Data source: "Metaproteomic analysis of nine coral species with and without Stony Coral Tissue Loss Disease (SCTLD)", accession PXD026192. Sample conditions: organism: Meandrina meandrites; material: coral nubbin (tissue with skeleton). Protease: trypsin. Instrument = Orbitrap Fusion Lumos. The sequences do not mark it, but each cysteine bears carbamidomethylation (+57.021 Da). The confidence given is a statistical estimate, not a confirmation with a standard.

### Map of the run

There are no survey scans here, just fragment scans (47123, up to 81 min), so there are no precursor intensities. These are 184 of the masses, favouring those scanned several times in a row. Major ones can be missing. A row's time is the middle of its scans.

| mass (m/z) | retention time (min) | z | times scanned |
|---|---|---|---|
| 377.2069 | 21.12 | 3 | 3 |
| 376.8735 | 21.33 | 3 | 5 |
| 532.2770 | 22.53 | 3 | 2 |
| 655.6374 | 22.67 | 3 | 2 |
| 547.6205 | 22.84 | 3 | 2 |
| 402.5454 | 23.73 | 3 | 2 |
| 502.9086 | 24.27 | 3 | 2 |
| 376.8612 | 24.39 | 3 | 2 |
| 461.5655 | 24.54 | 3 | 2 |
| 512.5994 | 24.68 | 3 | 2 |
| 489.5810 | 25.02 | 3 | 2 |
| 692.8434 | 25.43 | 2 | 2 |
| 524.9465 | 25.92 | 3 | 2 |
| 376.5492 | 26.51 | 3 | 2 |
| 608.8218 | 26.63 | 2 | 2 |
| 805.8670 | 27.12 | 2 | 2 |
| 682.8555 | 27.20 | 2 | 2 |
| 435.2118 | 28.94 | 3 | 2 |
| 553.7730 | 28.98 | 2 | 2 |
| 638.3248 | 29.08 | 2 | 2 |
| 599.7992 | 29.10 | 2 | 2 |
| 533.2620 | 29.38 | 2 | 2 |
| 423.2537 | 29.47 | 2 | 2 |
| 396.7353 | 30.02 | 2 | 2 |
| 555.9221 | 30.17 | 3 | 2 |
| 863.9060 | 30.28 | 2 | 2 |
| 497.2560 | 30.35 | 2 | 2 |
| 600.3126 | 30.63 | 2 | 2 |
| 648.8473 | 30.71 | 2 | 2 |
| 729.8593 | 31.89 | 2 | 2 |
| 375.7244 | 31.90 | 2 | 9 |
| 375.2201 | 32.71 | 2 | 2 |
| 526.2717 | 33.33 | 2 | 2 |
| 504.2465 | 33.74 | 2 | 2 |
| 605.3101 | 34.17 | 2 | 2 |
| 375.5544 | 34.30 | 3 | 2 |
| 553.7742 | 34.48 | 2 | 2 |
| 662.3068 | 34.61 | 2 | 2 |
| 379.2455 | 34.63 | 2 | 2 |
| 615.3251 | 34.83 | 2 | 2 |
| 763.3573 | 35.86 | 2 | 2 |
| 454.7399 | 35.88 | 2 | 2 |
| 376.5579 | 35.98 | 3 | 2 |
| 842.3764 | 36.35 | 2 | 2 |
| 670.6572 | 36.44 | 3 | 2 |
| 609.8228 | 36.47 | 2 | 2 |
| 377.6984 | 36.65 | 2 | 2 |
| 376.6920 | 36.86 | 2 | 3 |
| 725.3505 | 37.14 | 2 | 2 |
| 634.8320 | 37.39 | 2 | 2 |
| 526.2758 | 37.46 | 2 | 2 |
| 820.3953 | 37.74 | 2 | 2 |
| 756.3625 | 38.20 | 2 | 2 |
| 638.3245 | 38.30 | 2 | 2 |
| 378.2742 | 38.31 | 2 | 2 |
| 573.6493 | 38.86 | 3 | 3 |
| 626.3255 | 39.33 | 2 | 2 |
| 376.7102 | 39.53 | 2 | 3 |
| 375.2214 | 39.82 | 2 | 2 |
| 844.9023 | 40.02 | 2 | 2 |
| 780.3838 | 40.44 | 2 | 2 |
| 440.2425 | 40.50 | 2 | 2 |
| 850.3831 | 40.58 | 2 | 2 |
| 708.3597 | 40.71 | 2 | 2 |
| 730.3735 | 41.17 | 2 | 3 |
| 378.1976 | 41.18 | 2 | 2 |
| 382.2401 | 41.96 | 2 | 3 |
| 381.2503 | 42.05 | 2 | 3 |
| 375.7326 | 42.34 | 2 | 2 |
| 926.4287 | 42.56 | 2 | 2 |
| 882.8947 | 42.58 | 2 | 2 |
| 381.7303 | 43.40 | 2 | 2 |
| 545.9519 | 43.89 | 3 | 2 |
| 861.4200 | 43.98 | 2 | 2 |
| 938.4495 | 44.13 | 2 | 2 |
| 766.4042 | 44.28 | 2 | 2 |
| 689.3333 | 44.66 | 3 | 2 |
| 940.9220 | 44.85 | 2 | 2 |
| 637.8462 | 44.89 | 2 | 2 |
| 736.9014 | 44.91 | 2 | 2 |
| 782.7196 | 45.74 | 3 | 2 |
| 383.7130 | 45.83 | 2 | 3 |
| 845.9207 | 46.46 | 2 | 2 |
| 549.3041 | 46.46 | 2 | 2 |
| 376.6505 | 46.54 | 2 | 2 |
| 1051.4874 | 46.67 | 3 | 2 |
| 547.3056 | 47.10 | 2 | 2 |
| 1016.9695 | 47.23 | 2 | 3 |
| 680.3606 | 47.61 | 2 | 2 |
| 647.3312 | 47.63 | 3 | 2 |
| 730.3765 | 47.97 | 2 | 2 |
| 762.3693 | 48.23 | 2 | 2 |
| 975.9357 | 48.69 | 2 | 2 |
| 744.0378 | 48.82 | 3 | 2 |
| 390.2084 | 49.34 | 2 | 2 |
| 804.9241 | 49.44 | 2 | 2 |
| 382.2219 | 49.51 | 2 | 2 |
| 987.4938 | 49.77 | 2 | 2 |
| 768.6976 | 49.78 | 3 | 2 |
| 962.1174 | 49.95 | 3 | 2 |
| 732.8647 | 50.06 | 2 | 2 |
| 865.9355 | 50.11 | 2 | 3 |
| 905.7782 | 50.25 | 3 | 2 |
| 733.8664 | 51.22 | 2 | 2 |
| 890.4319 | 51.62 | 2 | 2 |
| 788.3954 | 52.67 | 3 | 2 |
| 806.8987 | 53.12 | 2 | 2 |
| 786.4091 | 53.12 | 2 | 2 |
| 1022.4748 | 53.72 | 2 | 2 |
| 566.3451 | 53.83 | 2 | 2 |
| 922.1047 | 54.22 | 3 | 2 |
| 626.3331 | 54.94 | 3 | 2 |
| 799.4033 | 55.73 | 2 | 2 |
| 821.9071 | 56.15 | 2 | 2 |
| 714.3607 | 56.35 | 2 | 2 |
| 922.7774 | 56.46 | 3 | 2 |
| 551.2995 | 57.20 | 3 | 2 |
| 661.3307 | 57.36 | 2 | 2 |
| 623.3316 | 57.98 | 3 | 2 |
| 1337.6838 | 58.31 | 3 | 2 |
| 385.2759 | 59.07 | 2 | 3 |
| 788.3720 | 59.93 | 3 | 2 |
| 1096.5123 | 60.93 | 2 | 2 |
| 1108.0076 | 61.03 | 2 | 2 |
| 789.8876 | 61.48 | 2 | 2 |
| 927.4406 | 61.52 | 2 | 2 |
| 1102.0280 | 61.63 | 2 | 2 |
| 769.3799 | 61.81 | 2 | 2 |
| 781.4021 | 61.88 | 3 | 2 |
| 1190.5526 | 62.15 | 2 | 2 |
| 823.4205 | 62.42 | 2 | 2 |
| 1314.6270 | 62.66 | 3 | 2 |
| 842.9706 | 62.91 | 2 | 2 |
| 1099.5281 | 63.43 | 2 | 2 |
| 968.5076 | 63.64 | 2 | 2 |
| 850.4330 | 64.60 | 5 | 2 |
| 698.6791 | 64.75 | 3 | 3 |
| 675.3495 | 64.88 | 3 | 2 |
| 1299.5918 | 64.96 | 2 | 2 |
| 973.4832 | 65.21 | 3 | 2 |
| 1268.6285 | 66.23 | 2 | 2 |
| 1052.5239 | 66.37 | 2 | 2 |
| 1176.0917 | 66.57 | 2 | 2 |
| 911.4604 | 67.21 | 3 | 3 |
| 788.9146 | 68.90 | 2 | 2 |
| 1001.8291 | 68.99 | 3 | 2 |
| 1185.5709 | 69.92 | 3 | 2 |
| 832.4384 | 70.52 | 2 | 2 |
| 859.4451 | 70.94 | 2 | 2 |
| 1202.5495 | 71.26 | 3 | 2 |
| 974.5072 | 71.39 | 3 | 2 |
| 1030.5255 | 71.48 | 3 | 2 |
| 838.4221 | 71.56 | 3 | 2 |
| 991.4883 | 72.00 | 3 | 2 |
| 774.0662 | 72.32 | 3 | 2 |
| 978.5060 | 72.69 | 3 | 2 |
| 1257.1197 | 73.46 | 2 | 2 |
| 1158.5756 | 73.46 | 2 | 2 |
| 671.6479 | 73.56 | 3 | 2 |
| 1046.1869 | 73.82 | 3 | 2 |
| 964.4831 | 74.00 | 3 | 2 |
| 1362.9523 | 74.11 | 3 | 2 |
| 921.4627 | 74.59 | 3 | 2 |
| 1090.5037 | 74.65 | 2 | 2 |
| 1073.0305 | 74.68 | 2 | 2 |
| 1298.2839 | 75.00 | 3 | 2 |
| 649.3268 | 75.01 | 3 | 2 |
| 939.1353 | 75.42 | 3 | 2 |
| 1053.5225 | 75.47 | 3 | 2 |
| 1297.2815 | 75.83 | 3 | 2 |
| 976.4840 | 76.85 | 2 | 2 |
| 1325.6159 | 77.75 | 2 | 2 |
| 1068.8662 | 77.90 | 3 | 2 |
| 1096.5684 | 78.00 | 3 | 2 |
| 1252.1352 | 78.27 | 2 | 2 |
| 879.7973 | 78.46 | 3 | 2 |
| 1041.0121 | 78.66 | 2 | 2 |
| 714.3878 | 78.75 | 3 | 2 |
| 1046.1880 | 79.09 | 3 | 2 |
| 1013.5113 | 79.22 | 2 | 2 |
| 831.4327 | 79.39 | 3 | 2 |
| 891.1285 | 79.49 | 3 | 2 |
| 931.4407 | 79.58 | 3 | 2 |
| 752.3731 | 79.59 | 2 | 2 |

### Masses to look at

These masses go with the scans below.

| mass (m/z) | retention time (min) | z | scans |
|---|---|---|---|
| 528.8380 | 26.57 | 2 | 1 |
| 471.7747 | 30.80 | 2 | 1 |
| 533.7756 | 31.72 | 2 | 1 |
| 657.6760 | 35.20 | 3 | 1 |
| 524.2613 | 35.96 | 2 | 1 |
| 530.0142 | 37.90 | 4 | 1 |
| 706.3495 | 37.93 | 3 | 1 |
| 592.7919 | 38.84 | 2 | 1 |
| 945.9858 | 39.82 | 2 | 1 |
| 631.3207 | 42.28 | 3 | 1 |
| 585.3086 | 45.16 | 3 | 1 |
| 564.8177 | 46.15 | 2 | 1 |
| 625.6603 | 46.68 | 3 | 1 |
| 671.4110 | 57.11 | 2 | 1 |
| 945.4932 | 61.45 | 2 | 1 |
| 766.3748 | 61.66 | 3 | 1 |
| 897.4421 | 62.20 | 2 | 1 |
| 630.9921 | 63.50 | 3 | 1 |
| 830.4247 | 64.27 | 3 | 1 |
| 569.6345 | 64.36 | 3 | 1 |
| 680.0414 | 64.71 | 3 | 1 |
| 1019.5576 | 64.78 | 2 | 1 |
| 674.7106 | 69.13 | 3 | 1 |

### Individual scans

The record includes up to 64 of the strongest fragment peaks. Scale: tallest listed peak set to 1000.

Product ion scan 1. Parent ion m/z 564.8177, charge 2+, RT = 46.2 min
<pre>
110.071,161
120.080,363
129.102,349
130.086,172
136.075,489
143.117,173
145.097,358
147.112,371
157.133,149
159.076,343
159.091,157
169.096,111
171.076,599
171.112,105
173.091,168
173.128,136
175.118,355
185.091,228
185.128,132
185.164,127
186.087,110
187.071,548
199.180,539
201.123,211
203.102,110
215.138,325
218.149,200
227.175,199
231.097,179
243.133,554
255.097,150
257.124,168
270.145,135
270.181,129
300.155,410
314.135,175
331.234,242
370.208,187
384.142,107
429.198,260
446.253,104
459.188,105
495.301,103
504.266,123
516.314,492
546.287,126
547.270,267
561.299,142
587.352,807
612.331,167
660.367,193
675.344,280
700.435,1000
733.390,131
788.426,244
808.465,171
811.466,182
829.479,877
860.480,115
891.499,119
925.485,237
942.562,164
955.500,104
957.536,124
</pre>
Possible peptides:
1) DALELAGQIAK (confidence 99%)
Peak assignments: 147.112 [y1] | 218.149 [y2] | 331.234 [y3] | 516.314 [y5] | 587.352 [y6] | 700.435 [y7] | 829.479 [y8] | 942.562 [y9] | 187.071 [b2] | 300.155 [b3] | 429.198 [b4] | 129.102 [y1-H2O] | 130.086 [y1-NH3] | 201.123 [y2-NH3] | 811.466 [y8-H2O] | 159.076 [a2] | 257.124 [internal-AGQ] | 370.208 [internal-LAGQ]

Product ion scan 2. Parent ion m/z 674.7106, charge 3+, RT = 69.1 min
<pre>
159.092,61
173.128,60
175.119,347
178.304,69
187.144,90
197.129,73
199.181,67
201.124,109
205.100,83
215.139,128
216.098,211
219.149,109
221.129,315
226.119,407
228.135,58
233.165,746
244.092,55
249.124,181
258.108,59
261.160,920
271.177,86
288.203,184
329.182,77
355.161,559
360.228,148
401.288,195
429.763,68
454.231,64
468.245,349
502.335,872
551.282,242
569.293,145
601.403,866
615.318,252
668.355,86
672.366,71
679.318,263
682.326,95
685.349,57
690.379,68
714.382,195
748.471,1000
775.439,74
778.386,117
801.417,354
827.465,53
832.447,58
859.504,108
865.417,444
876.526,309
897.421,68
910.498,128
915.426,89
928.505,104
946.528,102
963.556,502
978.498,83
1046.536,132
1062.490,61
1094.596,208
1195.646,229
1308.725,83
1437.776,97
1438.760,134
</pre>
Possible peptides:
1) FLVPQELTMSQFVTIIR (confidence 99%)
Peak assignments: 175.119 [y1] | 288.203 [y2] | 401.288 [y3] | 502.335 [y4] | 601.403 [y5] | 748.471 [y6] | 876.526 [y7] | 963.556 [y8] | 1094.596 [y9] | 1195.646 [y10] | 1308.725 [y11] | 1437.776 [y12] | 261.160 [b2] | 360.228 [b3] | 714.382 [b6] | 827.465 [b7] | 928.505 [b8] | 271.177 [y2-NH3] | 859.504 [y7-NH3] | 429.763 [y7-H2O^2] | 946.528 [y8-NH3] | 910.498 [b8-H2O] | 233.165 [a2] | 173.128 [internal-VT-CO] | 187.144 [internal-LT-CO] | 197.129 [internal-VP] | 201.124 [internal-VT] | 215.139 [internal-LT] | 216.098 [internal-SQ] | 226.119 [internal-PQ] | 258.108 [internal-QE] | 355.161 [internal-PQE] | 454.231 [internal-VPQE] | 468.245 [internal-PQEL] | 569.293 [internal-PQELT]

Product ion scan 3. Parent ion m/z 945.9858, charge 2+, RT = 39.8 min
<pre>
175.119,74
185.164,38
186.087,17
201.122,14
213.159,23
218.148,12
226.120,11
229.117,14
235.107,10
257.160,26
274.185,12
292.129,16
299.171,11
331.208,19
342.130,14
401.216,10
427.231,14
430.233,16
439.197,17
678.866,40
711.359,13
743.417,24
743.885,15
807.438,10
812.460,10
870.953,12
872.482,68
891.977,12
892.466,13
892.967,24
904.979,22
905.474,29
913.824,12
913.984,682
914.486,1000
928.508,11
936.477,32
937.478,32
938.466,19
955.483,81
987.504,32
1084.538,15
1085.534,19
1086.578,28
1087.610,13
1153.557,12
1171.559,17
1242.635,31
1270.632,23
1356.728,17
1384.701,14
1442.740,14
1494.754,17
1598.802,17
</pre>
Possible peptides:
1) LVEENRVDESVLSM[Oxidation]VR (confidence 90%)
Peak assignments: 175.119 [y1] | 274.185 [y2] | 807.438 [y7] | 936.477 [y8] | 213.159 [b2] | 955.483 [b8] | 1084.538 [b9] | 1171.559 [b10] | 1270.632 [b11] | 257.160 [y2-NH3] | 872.482 [y8-CH4SO] | 987.504 [y9-CH4SO] | 1086.578 [y10-CH4SO] | 1356.728 [y12-CH4SO] | 938.466 [b8-NH3] | 1153.557 [b10-H2O] | 185.164 [a2] | 1242.635 [a11] | 913.984 [p-CH4SO^2] | 937.478 [p-NH3^2] | 914.486 [p-CH4SO^2 iso1] | 1085.534 [b9 iso1]

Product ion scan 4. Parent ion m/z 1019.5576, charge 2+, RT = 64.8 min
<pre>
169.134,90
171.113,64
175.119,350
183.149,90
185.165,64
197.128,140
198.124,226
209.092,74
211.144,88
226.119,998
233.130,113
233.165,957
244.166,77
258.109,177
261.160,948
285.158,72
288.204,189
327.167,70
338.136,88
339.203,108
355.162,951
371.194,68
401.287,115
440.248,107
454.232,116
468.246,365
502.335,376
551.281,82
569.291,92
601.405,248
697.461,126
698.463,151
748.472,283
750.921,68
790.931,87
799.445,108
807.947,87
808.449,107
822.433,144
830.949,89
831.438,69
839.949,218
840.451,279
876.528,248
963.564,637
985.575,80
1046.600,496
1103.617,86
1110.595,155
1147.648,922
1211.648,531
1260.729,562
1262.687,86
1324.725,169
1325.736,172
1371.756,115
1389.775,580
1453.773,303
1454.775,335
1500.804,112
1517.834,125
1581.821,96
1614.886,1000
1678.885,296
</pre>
Compared with scan 2, this peptide measures about 15.99 Da heavier. Recurring here: that scan's y1, y2, y3, y4, y5, y6, y7 and y8. Moved by the same mass: that scan's y9 to 1110.595, y10 to 1211.648, y11 to 1324.725, y12 to 1453.773.
Possible peptides:
1) FLVPQELTM[Oxidation]SQFVTIIR (confidence 99%)
Peak assignments: 175.119 [y1] | 288.204 [y2] | 401.287 [y3] | 502.335 [y4] | 601.405 [y5] | 748.472 [y6] | 876.528 [y7] | 963.564 [y8] | 1110.595 [y9] | 1211.648 [y10] | 1324.725 [y11] | 1453.773 [y12] | 1581.821 [y13] | 1678.885 [y14] | 839.949 [y14^2] | 261.160 [b2] | 1046.600 [y9-CH4SO] | 1147.648 [y10-CH4SO] | 1260.729 [y11-CH4SO] | 1389.775 [y12-CH4SO] | 1517.834 [y13-CH4SO] | 1614.886 [y14-CH4SO] | 807.947 [y14-CH4SO^2] | 830.949 [y14-H2O^2] | 831.438 [y14-NH3^2] | 233.165 [a2] | 355.162 [internal-PQE] | 371.194 [internal-QEL] | 454.232 [internal-VPQE] | 468.246 [internal-PQEL] | 569.291 [internal-PQELT] | 808.449 [y14-CH4SO^2 iso1] | 840.451 [y14^2 iso1] | 1325.736 [y11 iso1] | 1454.775 [y12 iso1]

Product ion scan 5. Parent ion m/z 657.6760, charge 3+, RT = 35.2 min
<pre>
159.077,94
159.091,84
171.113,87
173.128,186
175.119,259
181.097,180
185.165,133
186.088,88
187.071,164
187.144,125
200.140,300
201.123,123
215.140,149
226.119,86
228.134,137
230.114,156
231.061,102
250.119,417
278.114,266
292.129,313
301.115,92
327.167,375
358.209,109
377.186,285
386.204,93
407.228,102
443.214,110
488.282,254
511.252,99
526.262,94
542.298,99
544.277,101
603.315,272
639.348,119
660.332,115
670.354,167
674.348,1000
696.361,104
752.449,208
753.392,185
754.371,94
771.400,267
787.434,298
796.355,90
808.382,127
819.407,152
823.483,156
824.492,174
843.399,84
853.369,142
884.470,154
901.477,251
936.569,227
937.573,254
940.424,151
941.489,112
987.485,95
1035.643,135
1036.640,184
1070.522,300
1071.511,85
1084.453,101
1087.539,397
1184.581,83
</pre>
Possible peptides:
1) NLKGQ[Deamidated]QTLGENIADNGGIK (confidence 75%)
2) N[Deamidated]LKGQQTLGENIADNGGIK (confidence 15%)
The doubt is over which residue is modified.
Peak assignments under the best match: 488.282 [y5] | 603.315 [y6] | 674.348 [y7] | 787.434 [y8] | 901.477 [y9] | 1087.539 [y11] | 544.277 [y11^2] | 228.134 [b2] | 542.298 [b5] | 670.354 [b6] | 771.400 [b7] | 386.204 [b7^2] | 884.470 [b8] | 1184.581 [b11] | 1070.522 [y11-NH3] | 327.167 [b6-NH3^2] | 753.392 [b7-H2O] | 754.371 [b7-NH3] | 819.407 [b16-NH3^2] | 200.140 [a2] | 159.077 [internal-GQ[Deamidated]-CO] | 171.113 [internal-LG] | 187.071 [internal-GQ[Deamidated]] | 187.144 [internal-TL-CO] | 215.140 [internal-TL] | 230.114 [internal-QT] | 301.115 [internal-GEN]

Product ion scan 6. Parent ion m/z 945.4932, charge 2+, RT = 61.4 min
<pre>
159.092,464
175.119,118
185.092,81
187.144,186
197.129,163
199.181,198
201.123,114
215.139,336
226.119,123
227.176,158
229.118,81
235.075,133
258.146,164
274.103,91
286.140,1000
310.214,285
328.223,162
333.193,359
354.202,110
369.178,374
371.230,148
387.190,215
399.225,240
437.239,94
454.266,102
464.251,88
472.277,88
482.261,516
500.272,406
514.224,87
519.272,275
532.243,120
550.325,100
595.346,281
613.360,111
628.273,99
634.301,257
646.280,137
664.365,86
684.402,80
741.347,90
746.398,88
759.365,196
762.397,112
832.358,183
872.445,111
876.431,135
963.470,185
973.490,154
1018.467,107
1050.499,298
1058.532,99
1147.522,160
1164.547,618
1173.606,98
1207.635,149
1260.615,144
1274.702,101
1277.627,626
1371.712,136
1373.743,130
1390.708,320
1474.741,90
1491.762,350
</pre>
Possible peptides:
1) GDILTLLNSSNKDWWK (confidence 99%)
Peak assignments: 333.193 [y2] | 519.272 [y3] | 634.301 [y4] | 762.397 [y5] | 876.431 [y6] | 963.470 [y7] | 1050.499 [y8] | 1164.547 [y9] | 1277.627 [y10] | 1390.708 [y11] | 1491.762 [y12] | 286.140 [b3] | 399.225 [b4] | 500.272 [b5] | 613.360 [b6] | 1371.712 [b13] | 872.445 [b15^2] | 1147.522 [y9-NH3] | 1260.615 [y10-NH3] | 1474.741 [y12-NH3] | 482.261 [b5-H2O] | 595.346 [b6-H2O] | 258.146 [a3] | 371.230 [a4] | 472.277 [a5] | 187.144 [internal-LT-CO] | 197.129 [internal-LT-H2O] | 199.181 [internal-IL-CO] | 201.123 [internal-DI-CO] | 215.139 [internal-LT] | 227.176 [internal-IL] | 229.118 [internal-DI] | 310.214 [internal-ILT-H2O] | 328.223 [internal-ILT] | 159.092 [imm(W)]

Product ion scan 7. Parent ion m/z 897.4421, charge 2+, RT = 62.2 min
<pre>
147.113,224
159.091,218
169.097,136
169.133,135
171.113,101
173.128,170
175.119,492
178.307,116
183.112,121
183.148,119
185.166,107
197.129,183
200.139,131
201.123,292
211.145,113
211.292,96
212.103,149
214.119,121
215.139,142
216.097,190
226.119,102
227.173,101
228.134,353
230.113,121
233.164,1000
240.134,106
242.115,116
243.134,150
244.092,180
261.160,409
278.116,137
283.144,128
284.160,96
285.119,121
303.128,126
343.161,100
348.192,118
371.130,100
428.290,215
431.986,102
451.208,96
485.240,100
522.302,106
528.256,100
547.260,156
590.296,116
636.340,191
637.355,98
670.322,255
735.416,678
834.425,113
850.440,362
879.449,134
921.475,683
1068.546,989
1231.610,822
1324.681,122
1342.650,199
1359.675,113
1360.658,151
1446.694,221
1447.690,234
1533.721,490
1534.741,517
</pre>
Possible peptides:
1) FISSQYFADVNLFSR (confidence 90%)
Peak assignments: 175.119 [y1] | 522.302 [y4] | 636.340 [y5] | 735.416 [y6] | 850.440 [y7] | 921.475 [y8] | 1068.546 [y9] | 1231.610 [y10] | 1359.675 [y11] | 1446.694 [y12] | 1533.721 [y13] | 261.160 [b2] | 348.192 [b3] | 1342.650 [y11-NH3] | 233.164 [a2] | 173.128 [internal-IS-CO] | 183.112 [internal-IS-H2O] | 200.139 [internal-NL-CO] | 201.123 [internal-IS] | 214.119 [internal-VN] | 216.097 [internal-SQ] | 228.134 [internal-NL] | 285.119 [internal-SSQ-H2O] | 303.128 [internal-SSQ] | 1447.690 [y12 iso1]

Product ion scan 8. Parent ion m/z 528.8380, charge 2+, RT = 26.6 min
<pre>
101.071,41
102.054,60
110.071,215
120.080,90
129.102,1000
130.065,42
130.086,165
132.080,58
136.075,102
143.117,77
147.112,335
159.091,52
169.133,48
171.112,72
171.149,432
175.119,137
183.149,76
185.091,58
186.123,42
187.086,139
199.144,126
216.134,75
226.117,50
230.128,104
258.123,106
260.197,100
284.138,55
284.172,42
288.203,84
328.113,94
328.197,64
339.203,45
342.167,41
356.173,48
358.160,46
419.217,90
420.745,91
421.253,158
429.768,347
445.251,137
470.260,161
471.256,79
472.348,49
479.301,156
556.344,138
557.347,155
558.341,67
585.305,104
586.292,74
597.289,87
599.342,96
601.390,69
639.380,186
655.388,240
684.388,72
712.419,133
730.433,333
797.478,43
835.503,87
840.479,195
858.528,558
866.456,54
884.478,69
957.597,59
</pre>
Possible peptides:
1) VVKEEVLLK (confidence 99%)
Peak assignments: 147.112 [y1] | 260.197 [y2] | 472.348 [y4] | 601.390 [y5] | 730.433 [y6] | 858.528 [y7] | 429.768 [y7^2] | 957.597 [y8] | 479.301 [y8^2] | 199.144 [b2] | 684.388 [b6] | 797.478 [b7] | 129.102 [y1-H2O] | 130.086 [y1-NH3] | 712.419 [y6-H2O] | 421.253 [y7-NH3^2] | 171.149 [a2] | 358.160 [internal-EEV] | 102.054 [imm(E)]

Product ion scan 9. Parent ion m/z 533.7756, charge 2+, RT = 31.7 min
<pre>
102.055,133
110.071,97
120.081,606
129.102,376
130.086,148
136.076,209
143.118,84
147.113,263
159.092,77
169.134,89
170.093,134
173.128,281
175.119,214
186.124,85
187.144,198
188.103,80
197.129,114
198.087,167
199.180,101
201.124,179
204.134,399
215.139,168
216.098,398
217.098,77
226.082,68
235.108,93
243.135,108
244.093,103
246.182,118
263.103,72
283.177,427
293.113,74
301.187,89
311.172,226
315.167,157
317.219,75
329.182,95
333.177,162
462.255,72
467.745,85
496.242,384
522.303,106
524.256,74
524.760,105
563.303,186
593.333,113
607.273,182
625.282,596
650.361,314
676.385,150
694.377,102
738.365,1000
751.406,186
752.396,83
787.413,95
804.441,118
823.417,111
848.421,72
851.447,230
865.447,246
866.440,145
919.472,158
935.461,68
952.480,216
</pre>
Possible peptides:
1) GGTLIEYEGK (confidence 99%)
Peak assignments: 147.113 [y1] | 204.134 [y2] | 333.177 [y3] | 496.242 [y4] | 625.282 [y5] | 738.365 [y6] | 851.447 [y7] | 216.098 [b3] | 329.182 [b4] | 129.102 [y1-H2O] | 130.086 [y1-NH3] | 186.124 [y2-H2O] | 315.167 [y3-H2O] | 607.273 [y5-H2O] | 467.745 [y8-H2O^2] | 198.087 [b3-H2O] | 311.172 [b4-H2O] | 188.103 [a3] | 301.187 [a4] | 187.144 [internal-TL-CO] | 197.129 [internal-TL-H2O] | 215.139 [internal-TL] | 243.135 [internal-IE] | 293.113 [internal-EY] | 102.055 [imm(E)] | 136.076 [imm(Y)]

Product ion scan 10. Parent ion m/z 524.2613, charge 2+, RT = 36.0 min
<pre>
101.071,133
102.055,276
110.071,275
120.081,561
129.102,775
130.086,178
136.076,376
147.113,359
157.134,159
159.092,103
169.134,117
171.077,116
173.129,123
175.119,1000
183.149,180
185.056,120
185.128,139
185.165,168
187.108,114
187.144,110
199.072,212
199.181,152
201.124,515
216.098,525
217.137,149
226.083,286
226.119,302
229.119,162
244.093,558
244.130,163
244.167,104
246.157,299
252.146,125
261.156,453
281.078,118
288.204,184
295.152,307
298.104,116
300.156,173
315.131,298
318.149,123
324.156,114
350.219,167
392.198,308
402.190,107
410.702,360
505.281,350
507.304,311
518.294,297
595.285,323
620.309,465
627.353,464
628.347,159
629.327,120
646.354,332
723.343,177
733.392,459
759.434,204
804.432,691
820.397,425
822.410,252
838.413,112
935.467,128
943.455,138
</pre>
Possible peptides:
1) NEALDLMNK (confidence 99%)
Peak assignments: 147.113 [y1] | 261.156 [y2] | 392.198 [y3] | 505.281 [y4] | 620.309 [y5] | 733.392 [y6] | 804.432 [y7] | 244.093 [b2] | 315.131 [b3] | 129.102 [y1-H2O] | 130.086 [y1-NH3] | 244.130 [y2-NH3] | 226.083 [b2-H2O] | 298.104 [b3-NH3] | 216.098 [a2] | 300.156 [internal-ALD] | 102.055 [imm(E)]

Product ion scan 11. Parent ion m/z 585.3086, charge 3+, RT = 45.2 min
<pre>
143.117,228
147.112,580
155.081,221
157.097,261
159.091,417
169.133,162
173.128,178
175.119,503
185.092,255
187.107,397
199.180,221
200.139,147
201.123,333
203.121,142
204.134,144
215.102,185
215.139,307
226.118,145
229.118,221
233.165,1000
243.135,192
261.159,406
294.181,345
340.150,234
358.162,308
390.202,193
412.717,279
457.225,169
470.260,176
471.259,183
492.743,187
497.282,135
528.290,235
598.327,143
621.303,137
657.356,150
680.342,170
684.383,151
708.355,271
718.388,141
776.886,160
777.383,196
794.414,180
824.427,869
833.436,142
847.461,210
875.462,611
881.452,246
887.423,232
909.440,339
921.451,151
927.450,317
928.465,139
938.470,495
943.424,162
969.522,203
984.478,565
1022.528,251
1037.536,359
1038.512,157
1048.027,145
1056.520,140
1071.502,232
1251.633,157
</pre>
Possible peptides:
1) FLEIDVVNPETHGVGK (confidence 99%)
Peak assignments: 147.112 [y1] | 204.134 [y2] | 497.282 [y5] | 598.327 [y6] | 824.427 [y8] | 412.717 [y8^2] | 938.470 [y9] | 1037.536 [y10] | 1251.633 [y12] | 261.159 [b2] | 390.202 [b3] | 187.107 [y2-NH3] | 233.165 [a2] | 340.150 [internal-EID-H2O] | 358.162 [internal-EID]

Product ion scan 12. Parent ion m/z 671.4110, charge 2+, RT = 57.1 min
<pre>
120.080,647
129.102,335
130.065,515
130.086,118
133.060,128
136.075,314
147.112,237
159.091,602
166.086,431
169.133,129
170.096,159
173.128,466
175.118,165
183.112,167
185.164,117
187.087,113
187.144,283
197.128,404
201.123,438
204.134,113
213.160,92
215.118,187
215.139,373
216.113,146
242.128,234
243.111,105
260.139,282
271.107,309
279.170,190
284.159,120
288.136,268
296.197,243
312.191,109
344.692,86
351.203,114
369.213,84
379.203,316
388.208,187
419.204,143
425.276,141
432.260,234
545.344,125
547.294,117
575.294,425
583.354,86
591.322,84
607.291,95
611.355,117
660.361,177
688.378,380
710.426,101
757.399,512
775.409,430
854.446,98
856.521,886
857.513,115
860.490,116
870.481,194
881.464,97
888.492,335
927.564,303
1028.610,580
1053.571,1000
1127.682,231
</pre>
Possible peptides:
1) LTVTAPTLLWVK (confidence 99%)
Peak assignments: 147.112 [y1] | 432.260 [y3] | 545.344 [y4] | 856.521 [y7] | 927.564 [y8] | 1028.610 [y9] | 1127.682 [y10] | 215.139 [b2] | 129.102 [y1-H2O] | 130.086 [y1-NH3] | 197.128 [b2-H2O] | 296.197 [b3-H2O] | 187.144 [a2] | 312.191 [internal-PTL] | 369.213 [internal-VTAP] | 425.276 [internal-PTLL] | 611.355 [internal-PTLLW] | 710.426 [internal-PTLLWV] | 159.091 [imm(W)]

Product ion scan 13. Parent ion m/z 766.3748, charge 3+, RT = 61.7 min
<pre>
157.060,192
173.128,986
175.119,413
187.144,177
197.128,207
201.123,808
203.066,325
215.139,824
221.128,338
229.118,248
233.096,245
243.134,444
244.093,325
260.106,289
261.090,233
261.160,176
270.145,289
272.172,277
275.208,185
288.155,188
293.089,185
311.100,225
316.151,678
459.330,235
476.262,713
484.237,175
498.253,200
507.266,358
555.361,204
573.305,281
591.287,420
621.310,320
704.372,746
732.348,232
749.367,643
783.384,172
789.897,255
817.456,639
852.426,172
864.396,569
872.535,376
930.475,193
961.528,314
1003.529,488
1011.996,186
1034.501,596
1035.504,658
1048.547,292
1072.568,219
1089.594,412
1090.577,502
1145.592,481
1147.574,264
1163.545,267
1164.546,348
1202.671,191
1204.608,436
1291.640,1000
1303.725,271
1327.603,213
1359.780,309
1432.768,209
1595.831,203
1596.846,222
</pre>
Possible peptides:
1) SLSLDIVDQYEGLN[Deamidated]QNGQFR (confidence 90%)
Peak assignments: 175.119 [y1] | 507.266 [y4] | 621.310 [y5] | 749.367 [y6] | 864.396 [y7] | 1034.501 [y9] | 1163.545 [y10] | 201.123 [b2] | 288.155 [b3] | 732.348 [y6-NH3] | 270.145 [b3-H2O] | 498.253 [b5-H2O] | 173.128 [a2] | 316.151 [internal-SLD] | 1035.504 [y9 iso1] | 1164.546 [y10 iso1]

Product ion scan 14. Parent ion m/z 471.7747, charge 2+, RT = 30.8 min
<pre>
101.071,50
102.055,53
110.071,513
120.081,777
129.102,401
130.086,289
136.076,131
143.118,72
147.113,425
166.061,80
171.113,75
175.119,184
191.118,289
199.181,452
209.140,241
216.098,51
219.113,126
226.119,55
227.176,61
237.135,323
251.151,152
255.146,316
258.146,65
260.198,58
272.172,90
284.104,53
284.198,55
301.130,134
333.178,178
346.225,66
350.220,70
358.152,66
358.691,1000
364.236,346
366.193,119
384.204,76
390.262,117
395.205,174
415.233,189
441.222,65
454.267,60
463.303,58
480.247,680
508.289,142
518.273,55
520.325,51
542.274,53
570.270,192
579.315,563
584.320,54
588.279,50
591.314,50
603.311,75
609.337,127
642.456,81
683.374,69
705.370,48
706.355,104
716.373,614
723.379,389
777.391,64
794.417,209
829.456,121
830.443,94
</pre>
Possible peptides:
1) ILHGFVEK (confidence 95%)
Peak assignments: 147.113 [y1] | 579.315 [y5] | 716.373 [y6] | 358.691 [y6^2] | 829.456 [y7] | 415.233 [y7^2] | 227.176 [b2] | 364.236 [b3] | 129.102 [y1-H2O] | 130.086 [y1-NH3] | 258.146 [y2-H2O] | 346.225 [b3-H2O] | 199.181 [a2] | 251.151 [internal-LH] | 441.222 [internal-HGFV] | 102.055 [imm(E)] | 110.071 [imm(H)] | 120.081 [imm(F)]

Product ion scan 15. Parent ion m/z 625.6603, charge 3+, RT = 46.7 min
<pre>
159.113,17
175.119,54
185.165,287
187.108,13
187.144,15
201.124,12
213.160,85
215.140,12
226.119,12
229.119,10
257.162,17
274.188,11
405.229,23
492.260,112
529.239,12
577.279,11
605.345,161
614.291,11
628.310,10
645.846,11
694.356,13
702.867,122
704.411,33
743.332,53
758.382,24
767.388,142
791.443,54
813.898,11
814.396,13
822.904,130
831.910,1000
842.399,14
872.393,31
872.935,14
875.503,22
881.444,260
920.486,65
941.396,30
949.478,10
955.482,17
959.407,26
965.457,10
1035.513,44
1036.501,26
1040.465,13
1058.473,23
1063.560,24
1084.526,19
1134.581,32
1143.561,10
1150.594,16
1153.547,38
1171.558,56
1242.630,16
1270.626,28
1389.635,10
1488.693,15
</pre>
Relative to scan 3, this peptide measures about 16.00 Da lighter. Shared peaks include that scan's b2, b8, b9, b10, b11, y1 and y2. Shifted by that mass: that scan's y7 to 791.443, y8 to 920.486.
Possible peptides:
1) LVEENRVDESVLSMVR (confidence 99%)
Peak assignments: 175.119 [y1] | 274.188 [y2] | 405.229 [y3] | 492.260 [y4] | 605.345 [y5] | 704.411 [y6] | 791.443 [y7] | 920.486 [y8] | 1035.513 [y9] | 1134.581 [y10] | 645.846 [y11^2] | 702.867 [y12^2] | 767.388 [y13^2] | 831.910 [y14^2] | 881.444 [y15^2] | 213.160 [b2] | 955.482 [b8] | 1084.526 [b9] | 1171.558 [b10] | 1270.626 [b11] | 257.162 [y2-NH3] | 694.356 [y12-NH3^2] | 758.382 [y13-H2O^2] | 822.904 [y14-H2O^2] | 872.935 [y15-NH3^2] | 1153.547 [b10-H2O] | 577.279 [b10-H2O^2] | 185.165 [a2] | 1143.561 [a10] | 1242.630 [a11] | 159.113 [internal-SV-CO] | 187.108 [internal-SV] | 201.124 [internal-LS] | 229.119 [internal-VE] | 529.239 [internal-EENR]

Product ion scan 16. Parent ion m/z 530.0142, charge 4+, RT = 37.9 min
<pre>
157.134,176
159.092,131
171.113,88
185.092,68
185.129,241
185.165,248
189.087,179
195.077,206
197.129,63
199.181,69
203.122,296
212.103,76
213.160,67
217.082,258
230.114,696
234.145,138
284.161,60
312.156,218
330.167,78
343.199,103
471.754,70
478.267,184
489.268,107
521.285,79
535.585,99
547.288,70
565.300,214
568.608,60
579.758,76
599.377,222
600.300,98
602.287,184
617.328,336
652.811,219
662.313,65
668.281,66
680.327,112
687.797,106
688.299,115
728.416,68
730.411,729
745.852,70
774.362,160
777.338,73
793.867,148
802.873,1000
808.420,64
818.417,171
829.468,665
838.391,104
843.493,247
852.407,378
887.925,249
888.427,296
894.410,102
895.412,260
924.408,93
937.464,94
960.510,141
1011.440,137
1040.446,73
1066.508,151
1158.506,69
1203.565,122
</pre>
Possible peptides:
1) TQIAVGGWTHEEKDSPFSK (confidence 99%)
Peak assignments: 234.145 [y2] | 478.267 [y4] | 565.300 [y5] | 680.327 [y6] | 808.420 [y7] | 937.464 [y8] | 1066.508 [y9] | 1203.565 [y10] | 602.287 [y10^2] | 652.811 [y11^2] | 745.852 [y12^2] | 774.362 [y13^2] | 802.873 [y14^2] | 535.585 [y14^3] | 852.407 [y15^2] | 568.608 [y15^3] | 887.925 [y16^2] | 230.114 [b2] | 343.199 [b3] | 547.288 [y5-H2O] | 662.313 [y6-H2O] | 793.867 [y14-H2O^2] | 212.103 [b2-H2O] | 157.134 [internal-IA-CO] | 171.113 [internal-AV] | 185.092 [internal-SP] | 185.129 [internal-IA] | 159.092 [imm(W)] | 888.427 [y16^2 iso1]

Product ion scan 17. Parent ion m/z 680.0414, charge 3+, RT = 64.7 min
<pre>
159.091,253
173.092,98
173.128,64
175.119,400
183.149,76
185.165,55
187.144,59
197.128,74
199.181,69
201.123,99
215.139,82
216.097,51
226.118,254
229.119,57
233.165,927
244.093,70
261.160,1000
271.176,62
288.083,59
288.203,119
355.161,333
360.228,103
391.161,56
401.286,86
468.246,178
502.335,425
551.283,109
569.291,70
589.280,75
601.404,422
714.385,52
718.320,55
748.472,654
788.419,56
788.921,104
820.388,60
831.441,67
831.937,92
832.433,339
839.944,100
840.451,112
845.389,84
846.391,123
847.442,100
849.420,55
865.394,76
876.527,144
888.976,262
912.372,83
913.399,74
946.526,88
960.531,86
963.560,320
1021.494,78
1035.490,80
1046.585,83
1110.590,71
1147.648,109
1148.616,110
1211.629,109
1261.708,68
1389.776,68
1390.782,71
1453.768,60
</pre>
The same neutral mass as scan 4, in a different charge state and at about the same time. The peaks in common include that scan's y4, y5, y6, y7, y8, y9, y12 and y14^2.
Possible peptides:
1) FLVPQELTM[Oxidation]SQFVTIIR (confidence 99%)
Peak assignments: 175.119 [y1] | 288.203 [y2] | 401.286 [y3] | 502.335 [y4] | 601.404 [y5] | 748.472 [y6] | 876.527 [y7] | 963.560 [y8] | 1110.590 [y9] | 1453.768 [y12] | 839.944 [y14^2] | 261.160 [b2] | 360.228 [b3] | 714.385 [b6] | 271.176 [y2-NH3] | 946.526 [y8-NH3] | 1147.648 [y10-CH4SO] | 1389.776 [y12-CH4SO] | 233.165 [a2] | 173.128 [internal-VT-CO] | 187.144 [internal-LT-CO] | 197.128 [internal-VP] | 201.123 [internal-VT] | 215.139 [internal-LT] | 216.097 [internal-SQ] | 226.118 [internal-PQ] | 355.161 [internal-PQE] | 468.246 [internal-PQEL] | 569.291 [internal-PQELT] | 840.451 [y14^2 iso1] | 1390.782 [y12-CH4SO iso1]

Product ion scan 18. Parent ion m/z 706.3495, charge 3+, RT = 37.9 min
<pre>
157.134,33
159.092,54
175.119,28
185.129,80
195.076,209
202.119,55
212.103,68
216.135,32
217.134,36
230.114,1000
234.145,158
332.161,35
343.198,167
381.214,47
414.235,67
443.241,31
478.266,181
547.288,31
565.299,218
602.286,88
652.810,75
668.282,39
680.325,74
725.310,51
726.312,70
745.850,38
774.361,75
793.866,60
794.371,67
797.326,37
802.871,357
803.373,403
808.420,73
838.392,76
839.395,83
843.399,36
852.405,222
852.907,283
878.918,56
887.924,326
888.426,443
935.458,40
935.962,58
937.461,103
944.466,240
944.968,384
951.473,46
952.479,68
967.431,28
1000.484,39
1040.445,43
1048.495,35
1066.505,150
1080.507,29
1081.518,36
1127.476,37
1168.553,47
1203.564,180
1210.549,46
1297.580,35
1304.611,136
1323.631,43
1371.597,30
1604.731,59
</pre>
Same neutral mass as scan 16, in a different charge state and at about the same time. Shared peaks include that scan's y10, y10^2, y11^2, y12^2, y13^2, y14^2, y15^2 and y16^2.
Possible peptides:
1) TQIAVGGWTHEEKDSPFSK (confidence 99%)
Peak assignments: 234.145 [y2] | 381.214 [y3] | 478.266 [y4] | 565.299 [y5] | 680.325 [y6] | 808.420 [y7] | 937.461 [y8] | 1066.505 [y9] | 1203.564 [y10] | 602.286 [y10^2] | 1304.611 [y11] | 652.810 [y11^2] | 745.850 [y12^2] | 774.361 [y13^2] | 1604.731 [y14] | 802.871 [y14^2] | 852.405 [y15^2] | 887.924 [y16^2] | 944.466 [y17^2] | 230.114 [b2] | 343.198 [b3] | 414.235 [b4] | 216.135 [y2-H2O] | 547.288 [y5-H2O] | 1048.495 [y9-H2O] | 793.866 [y14-H2O^2] | 843.399 [y15-H2O^2] | 878.918 [y16-H2O^2] | 935.458 [y17-H2O^2] | 935.962 [y17-NH3^2] | 212.103 [b2-H2O] | 202.119 [a2] | 157.134 [internal-IA-CO] | 185.129 [internal-IA] | 332.161 [internal-SPF] | 159.092 [imm(W)] | 794.371 [y14-H2O^2 iso1] | 803.373 [y14^2 iso1] | 852.907 [y15^2 iso1] | 888.426 [y16^2 iso1] | 944.968 [y17^2 iso1]

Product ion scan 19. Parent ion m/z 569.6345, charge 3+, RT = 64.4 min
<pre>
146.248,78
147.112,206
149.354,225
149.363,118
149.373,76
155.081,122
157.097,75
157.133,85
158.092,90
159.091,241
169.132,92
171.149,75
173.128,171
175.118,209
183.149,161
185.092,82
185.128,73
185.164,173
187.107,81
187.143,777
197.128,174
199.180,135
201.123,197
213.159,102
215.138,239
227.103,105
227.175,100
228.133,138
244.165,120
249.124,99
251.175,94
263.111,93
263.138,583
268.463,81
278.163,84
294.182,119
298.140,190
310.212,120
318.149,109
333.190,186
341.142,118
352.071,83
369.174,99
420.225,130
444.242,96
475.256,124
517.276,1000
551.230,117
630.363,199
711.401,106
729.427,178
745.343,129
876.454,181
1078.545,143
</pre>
Possible peptides:
1) TLDSLVMAM[Oxidation]VIPSWK (confidence 90%)
2) TLDSLVM[Oxidation]AMVIPSWK (confidence 10%)
The doubt is over which residue is modified.
Peak assignments under the best match: 147.112 [y1] | 333.190 [y2] | 420.225 [y3] | 517.276 [y4] | 630.363 [y5] | 729.427 [y6] | 876.454 [y7] | 1078.545 [y9] | 215.138 [b2] | 197.128 [b2-H2O] | 187.143 [a2] | 157.097 [internal-PS-CO] | 173.128 [internal-SL-CO] | 185.092 [internal-PS] | 185.164 [internal-LV-CO] | 201.123 [internal-SL] | 213.159 [internal-LV] | 310.212 [internal-VIP] | 318.149 [internal-AM[Oxidation]V] | 159.091 [imm(W)]

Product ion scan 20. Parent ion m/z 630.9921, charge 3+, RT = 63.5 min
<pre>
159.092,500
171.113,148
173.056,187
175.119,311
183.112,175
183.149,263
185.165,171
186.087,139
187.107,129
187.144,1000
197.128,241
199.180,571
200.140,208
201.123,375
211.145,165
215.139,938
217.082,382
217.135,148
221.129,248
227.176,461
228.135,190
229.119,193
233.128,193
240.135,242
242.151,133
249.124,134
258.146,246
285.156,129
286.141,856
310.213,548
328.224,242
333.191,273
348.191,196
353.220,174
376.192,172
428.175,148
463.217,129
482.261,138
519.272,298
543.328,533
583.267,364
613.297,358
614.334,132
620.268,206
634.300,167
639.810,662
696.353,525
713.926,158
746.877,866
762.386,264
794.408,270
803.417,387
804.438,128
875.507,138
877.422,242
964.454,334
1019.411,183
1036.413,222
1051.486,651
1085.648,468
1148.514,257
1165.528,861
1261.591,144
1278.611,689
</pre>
Against scan 6, this peptide measures about 0.98 Da heavier. The peaks in common include that scan's b3, y2, y3 and y4. Shifted by that mass: scan 6's y6 to 877.422, y7 to 964.454, y8 to 1051.486, y9 to 1165.528, y10 to 1278.611.
Possible peptides:
1) GDILTLLNSSN[Deamidated]KDWWK (confidence 99%)
Peak assignments: 333.191 [y2] | 519.272 [y3] | 634.300 [y4] | 877.422 [y6] | 964.454 [y7] | 1051.486 [y8] | 1165.528 [y9] | 583.267 [y9^2] | 1278.611 [y10] | 639.810 [y10^2] | 696.353 [y11^2] | 746.877 [y12^2] | 803.417 [y13^2] | 173.056 [b2] | 286.141 [b3] | 1261.591 [y10-NH3] | 794.408 [y13-H2O^2] | 482.261 [b5-H2O] | 258.146 [a3] | 187.144 [internal-LT-CO] | 197.128 [internal-LT-H2O] | 199.180 [internal-IL-CO] | 200.140 [internal-LN-CO] | 201.123 [internal-DI-CO] | 215.139 [internal-LT] | 227.176 [internal-IL] | 228.135 [internal-LN] | 229.119 [internal-DI] | 310.213 [internal-ILT-H2O] | 328.224 [internal-ILT] | 159.092 [imm(W)]

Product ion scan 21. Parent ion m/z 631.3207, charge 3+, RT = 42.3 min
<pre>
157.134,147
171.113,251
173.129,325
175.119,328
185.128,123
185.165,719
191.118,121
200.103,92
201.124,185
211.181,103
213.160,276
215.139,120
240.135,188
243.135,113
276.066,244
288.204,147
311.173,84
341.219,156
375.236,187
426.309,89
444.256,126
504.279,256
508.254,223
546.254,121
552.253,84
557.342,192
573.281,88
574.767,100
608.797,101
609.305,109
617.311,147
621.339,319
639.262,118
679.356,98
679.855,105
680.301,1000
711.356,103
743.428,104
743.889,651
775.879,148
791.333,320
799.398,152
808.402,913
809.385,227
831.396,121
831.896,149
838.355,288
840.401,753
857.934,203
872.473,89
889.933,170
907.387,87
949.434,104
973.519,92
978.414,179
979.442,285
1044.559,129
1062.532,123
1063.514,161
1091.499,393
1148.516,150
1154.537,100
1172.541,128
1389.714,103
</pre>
Relative to scan 3, the neutral mass is about 0.98 Da heavier. The peaks in common include that scan's b2 and y1. Moved by the same mass: that scan's b10 to 1172.541.
Possible peptides:
1) LVEEN[Deamidated]RVDESVLSM[Oxidation]VR (confidence 90%)
Peak assignments: 175.119 [y1] | 508.254 [y4] | 621.339 [y5] | 311.173 [y5^2] | 711.356 [y12^2] | 775.879 [y13^2] | 840.401 [y14^2] | 889.933 [y15^2] | 213.160 [b2] | 1172.541 [b10] | 444.256 [y4-CH4SO] | 557.342 [y5-CH4SO] | 679.356 [y12-CH4SO^2] | 808.402 [y14-CH4SO^2] | 831.396 [y14-H2O^2] | 857.934 [y15-CH4SO^2] | 1154.537 [b10-H2O] | 185.165 [a2] | 679.855 [y12-CH4SO^2 iso1] | 831.896 [y14-H2O^2 iso1]

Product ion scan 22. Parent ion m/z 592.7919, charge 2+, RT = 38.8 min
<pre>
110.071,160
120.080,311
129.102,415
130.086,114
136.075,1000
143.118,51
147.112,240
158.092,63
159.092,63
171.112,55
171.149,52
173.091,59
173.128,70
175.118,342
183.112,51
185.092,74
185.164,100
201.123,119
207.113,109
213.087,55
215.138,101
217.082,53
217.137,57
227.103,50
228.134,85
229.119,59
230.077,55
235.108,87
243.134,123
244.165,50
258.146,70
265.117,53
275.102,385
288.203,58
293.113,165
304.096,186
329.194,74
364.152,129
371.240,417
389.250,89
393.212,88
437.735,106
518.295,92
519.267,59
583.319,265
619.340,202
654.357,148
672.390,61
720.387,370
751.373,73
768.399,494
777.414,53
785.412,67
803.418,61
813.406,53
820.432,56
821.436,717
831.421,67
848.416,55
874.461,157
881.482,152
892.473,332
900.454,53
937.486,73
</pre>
Possible peptides:
1) [Acetyl]-SYATTTETLR (confidence 99%)
Peak assignments: 175.118 [y1] | 288.203 [y2] | 389.250 [y3] | 518.295 [y4] | 619.340 [y5] | 720.387 [y6] | 821.436 [y7] | 892.473 [y8] | 293.113 [b2] | 364.152 [b3] | 158.092 [y1-NH3] | 371.240 [y3-H2O] | 803.418 [y7-H2O] | 874.461 [y8-H2O] | 437.735 [y8-H2O^2] | 519.267 [y9-H2O^2] | 275.102 [b2-H2O] | 265.117 [a2] | 173.091 [internal-AT] | 207.113 [internal-YA-CO] | 215.138 [internal-TL] | 235.108 [internal-YA] | 136.075 [imm(Y)]

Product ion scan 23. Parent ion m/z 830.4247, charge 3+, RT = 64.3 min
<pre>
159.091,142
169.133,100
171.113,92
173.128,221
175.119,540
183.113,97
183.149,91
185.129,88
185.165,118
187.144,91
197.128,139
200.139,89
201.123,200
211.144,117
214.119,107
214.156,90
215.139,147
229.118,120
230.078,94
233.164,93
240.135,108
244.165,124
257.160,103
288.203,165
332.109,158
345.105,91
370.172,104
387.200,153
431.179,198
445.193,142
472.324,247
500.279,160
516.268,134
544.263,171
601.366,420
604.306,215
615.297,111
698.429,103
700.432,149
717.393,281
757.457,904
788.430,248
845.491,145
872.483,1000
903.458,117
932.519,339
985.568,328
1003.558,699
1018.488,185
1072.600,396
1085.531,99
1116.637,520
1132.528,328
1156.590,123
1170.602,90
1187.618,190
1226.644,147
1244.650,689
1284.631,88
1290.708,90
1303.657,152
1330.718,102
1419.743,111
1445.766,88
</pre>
Possible peptides:
1) KQEAFLADDNLGDSLDGVEALIR (confidence 99%)
Peak assignments: 175.119 [y1] | 288.203 [y2] | 472.324 [y4] | 601.366 [y5] | 700.432 [y6] | 757.457 [y7] | 872.483 [y8] | 985.568 [y9] | 1072.600 [y10] | 1187.618 [y11] | 1244.650 [y12] | 257.160 [b2] | 604.306 [b5] | 717.393 [b6] | 788.430 [b7] | 903.458 [b8] | 1018.488 [b9] | 1132.528 [b10] | 1170.602 [y11-NH3] | 1226.644 [y12-H2O] | 240.135 [b2-NH3] | 1284.631 [b12-H2O] | 171.113 [internal-LG] | 173.128 [internal-SL-CO] | 183.113 [internal-SL-H2O] | 185.129 [internal-LA] | 201.123 [internal-SL] | 229.118 [internal-LD] | 230.078 [internal-DN] | 345.105 [internal-DDN] | 431.179 [internal-DSLD]

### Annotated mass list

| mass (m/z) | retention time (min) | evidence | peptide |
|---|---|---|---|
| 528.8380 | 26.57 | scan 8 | VVKEEVLLK |
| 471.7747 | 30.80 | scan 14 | ILHGFVEK |
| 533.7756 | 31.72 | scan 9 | GGTLIEYEGK |
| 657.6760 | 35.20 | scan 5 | NLKGQ[Deamidated]QTLGENIADNGGIK (site uncertain) |
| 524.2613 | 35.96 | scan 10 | NEALDLMNK |
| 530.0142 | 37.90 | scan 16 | TQIAVGGWTHEEKDSPFSK |
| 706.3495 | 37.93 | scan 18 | TQIAVGGWTHEEKDSPFSK |
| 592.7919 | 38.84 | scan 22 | [Acetyl]-SYATTTETLR |
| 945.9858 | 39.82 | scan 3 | LVEENRVDESVLSM[Oxidation]VR |
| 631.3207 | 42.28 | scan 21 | LVEEN[Deamidated]RVDESVLSM[Oxidation]VR |
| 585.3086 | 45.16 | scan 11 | FLEIDVVNPETHGVGK |
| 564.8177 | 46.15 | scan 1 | DALELAGQIAK |
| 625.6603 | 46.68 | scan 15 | LVEENRVDESVLSMVR |
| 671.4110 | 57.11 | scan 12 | LTVTAPTLLWVK |
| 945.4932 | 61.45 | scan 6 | GDILTLLNSSNKDWWK |
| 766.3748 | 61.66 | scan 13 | SLSLDIVDQYEGLN[Deamidated]QNGQFR |
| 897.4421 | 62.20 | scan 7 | FISSQYFADVNLFSR |
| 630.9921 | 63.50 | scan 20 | GDILTLLNSSN[Deamidated]KDWWK |
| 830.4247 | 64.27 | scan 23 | KQEAFLADDNLGDSLDGVEALIR |
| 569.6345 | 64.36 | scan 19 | TLDSLVMAM[Oxidation]VIPSWK (site uncertain) |
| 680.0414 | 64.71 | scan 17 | FLVPQELTM[Oxidation]SQFVTIIR |
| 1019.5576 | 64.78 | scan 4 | FLVPQELTM[Oxidation]SQFVTIIR |
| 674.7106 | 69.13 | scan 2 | FLVPQELTMSQFVTIIR |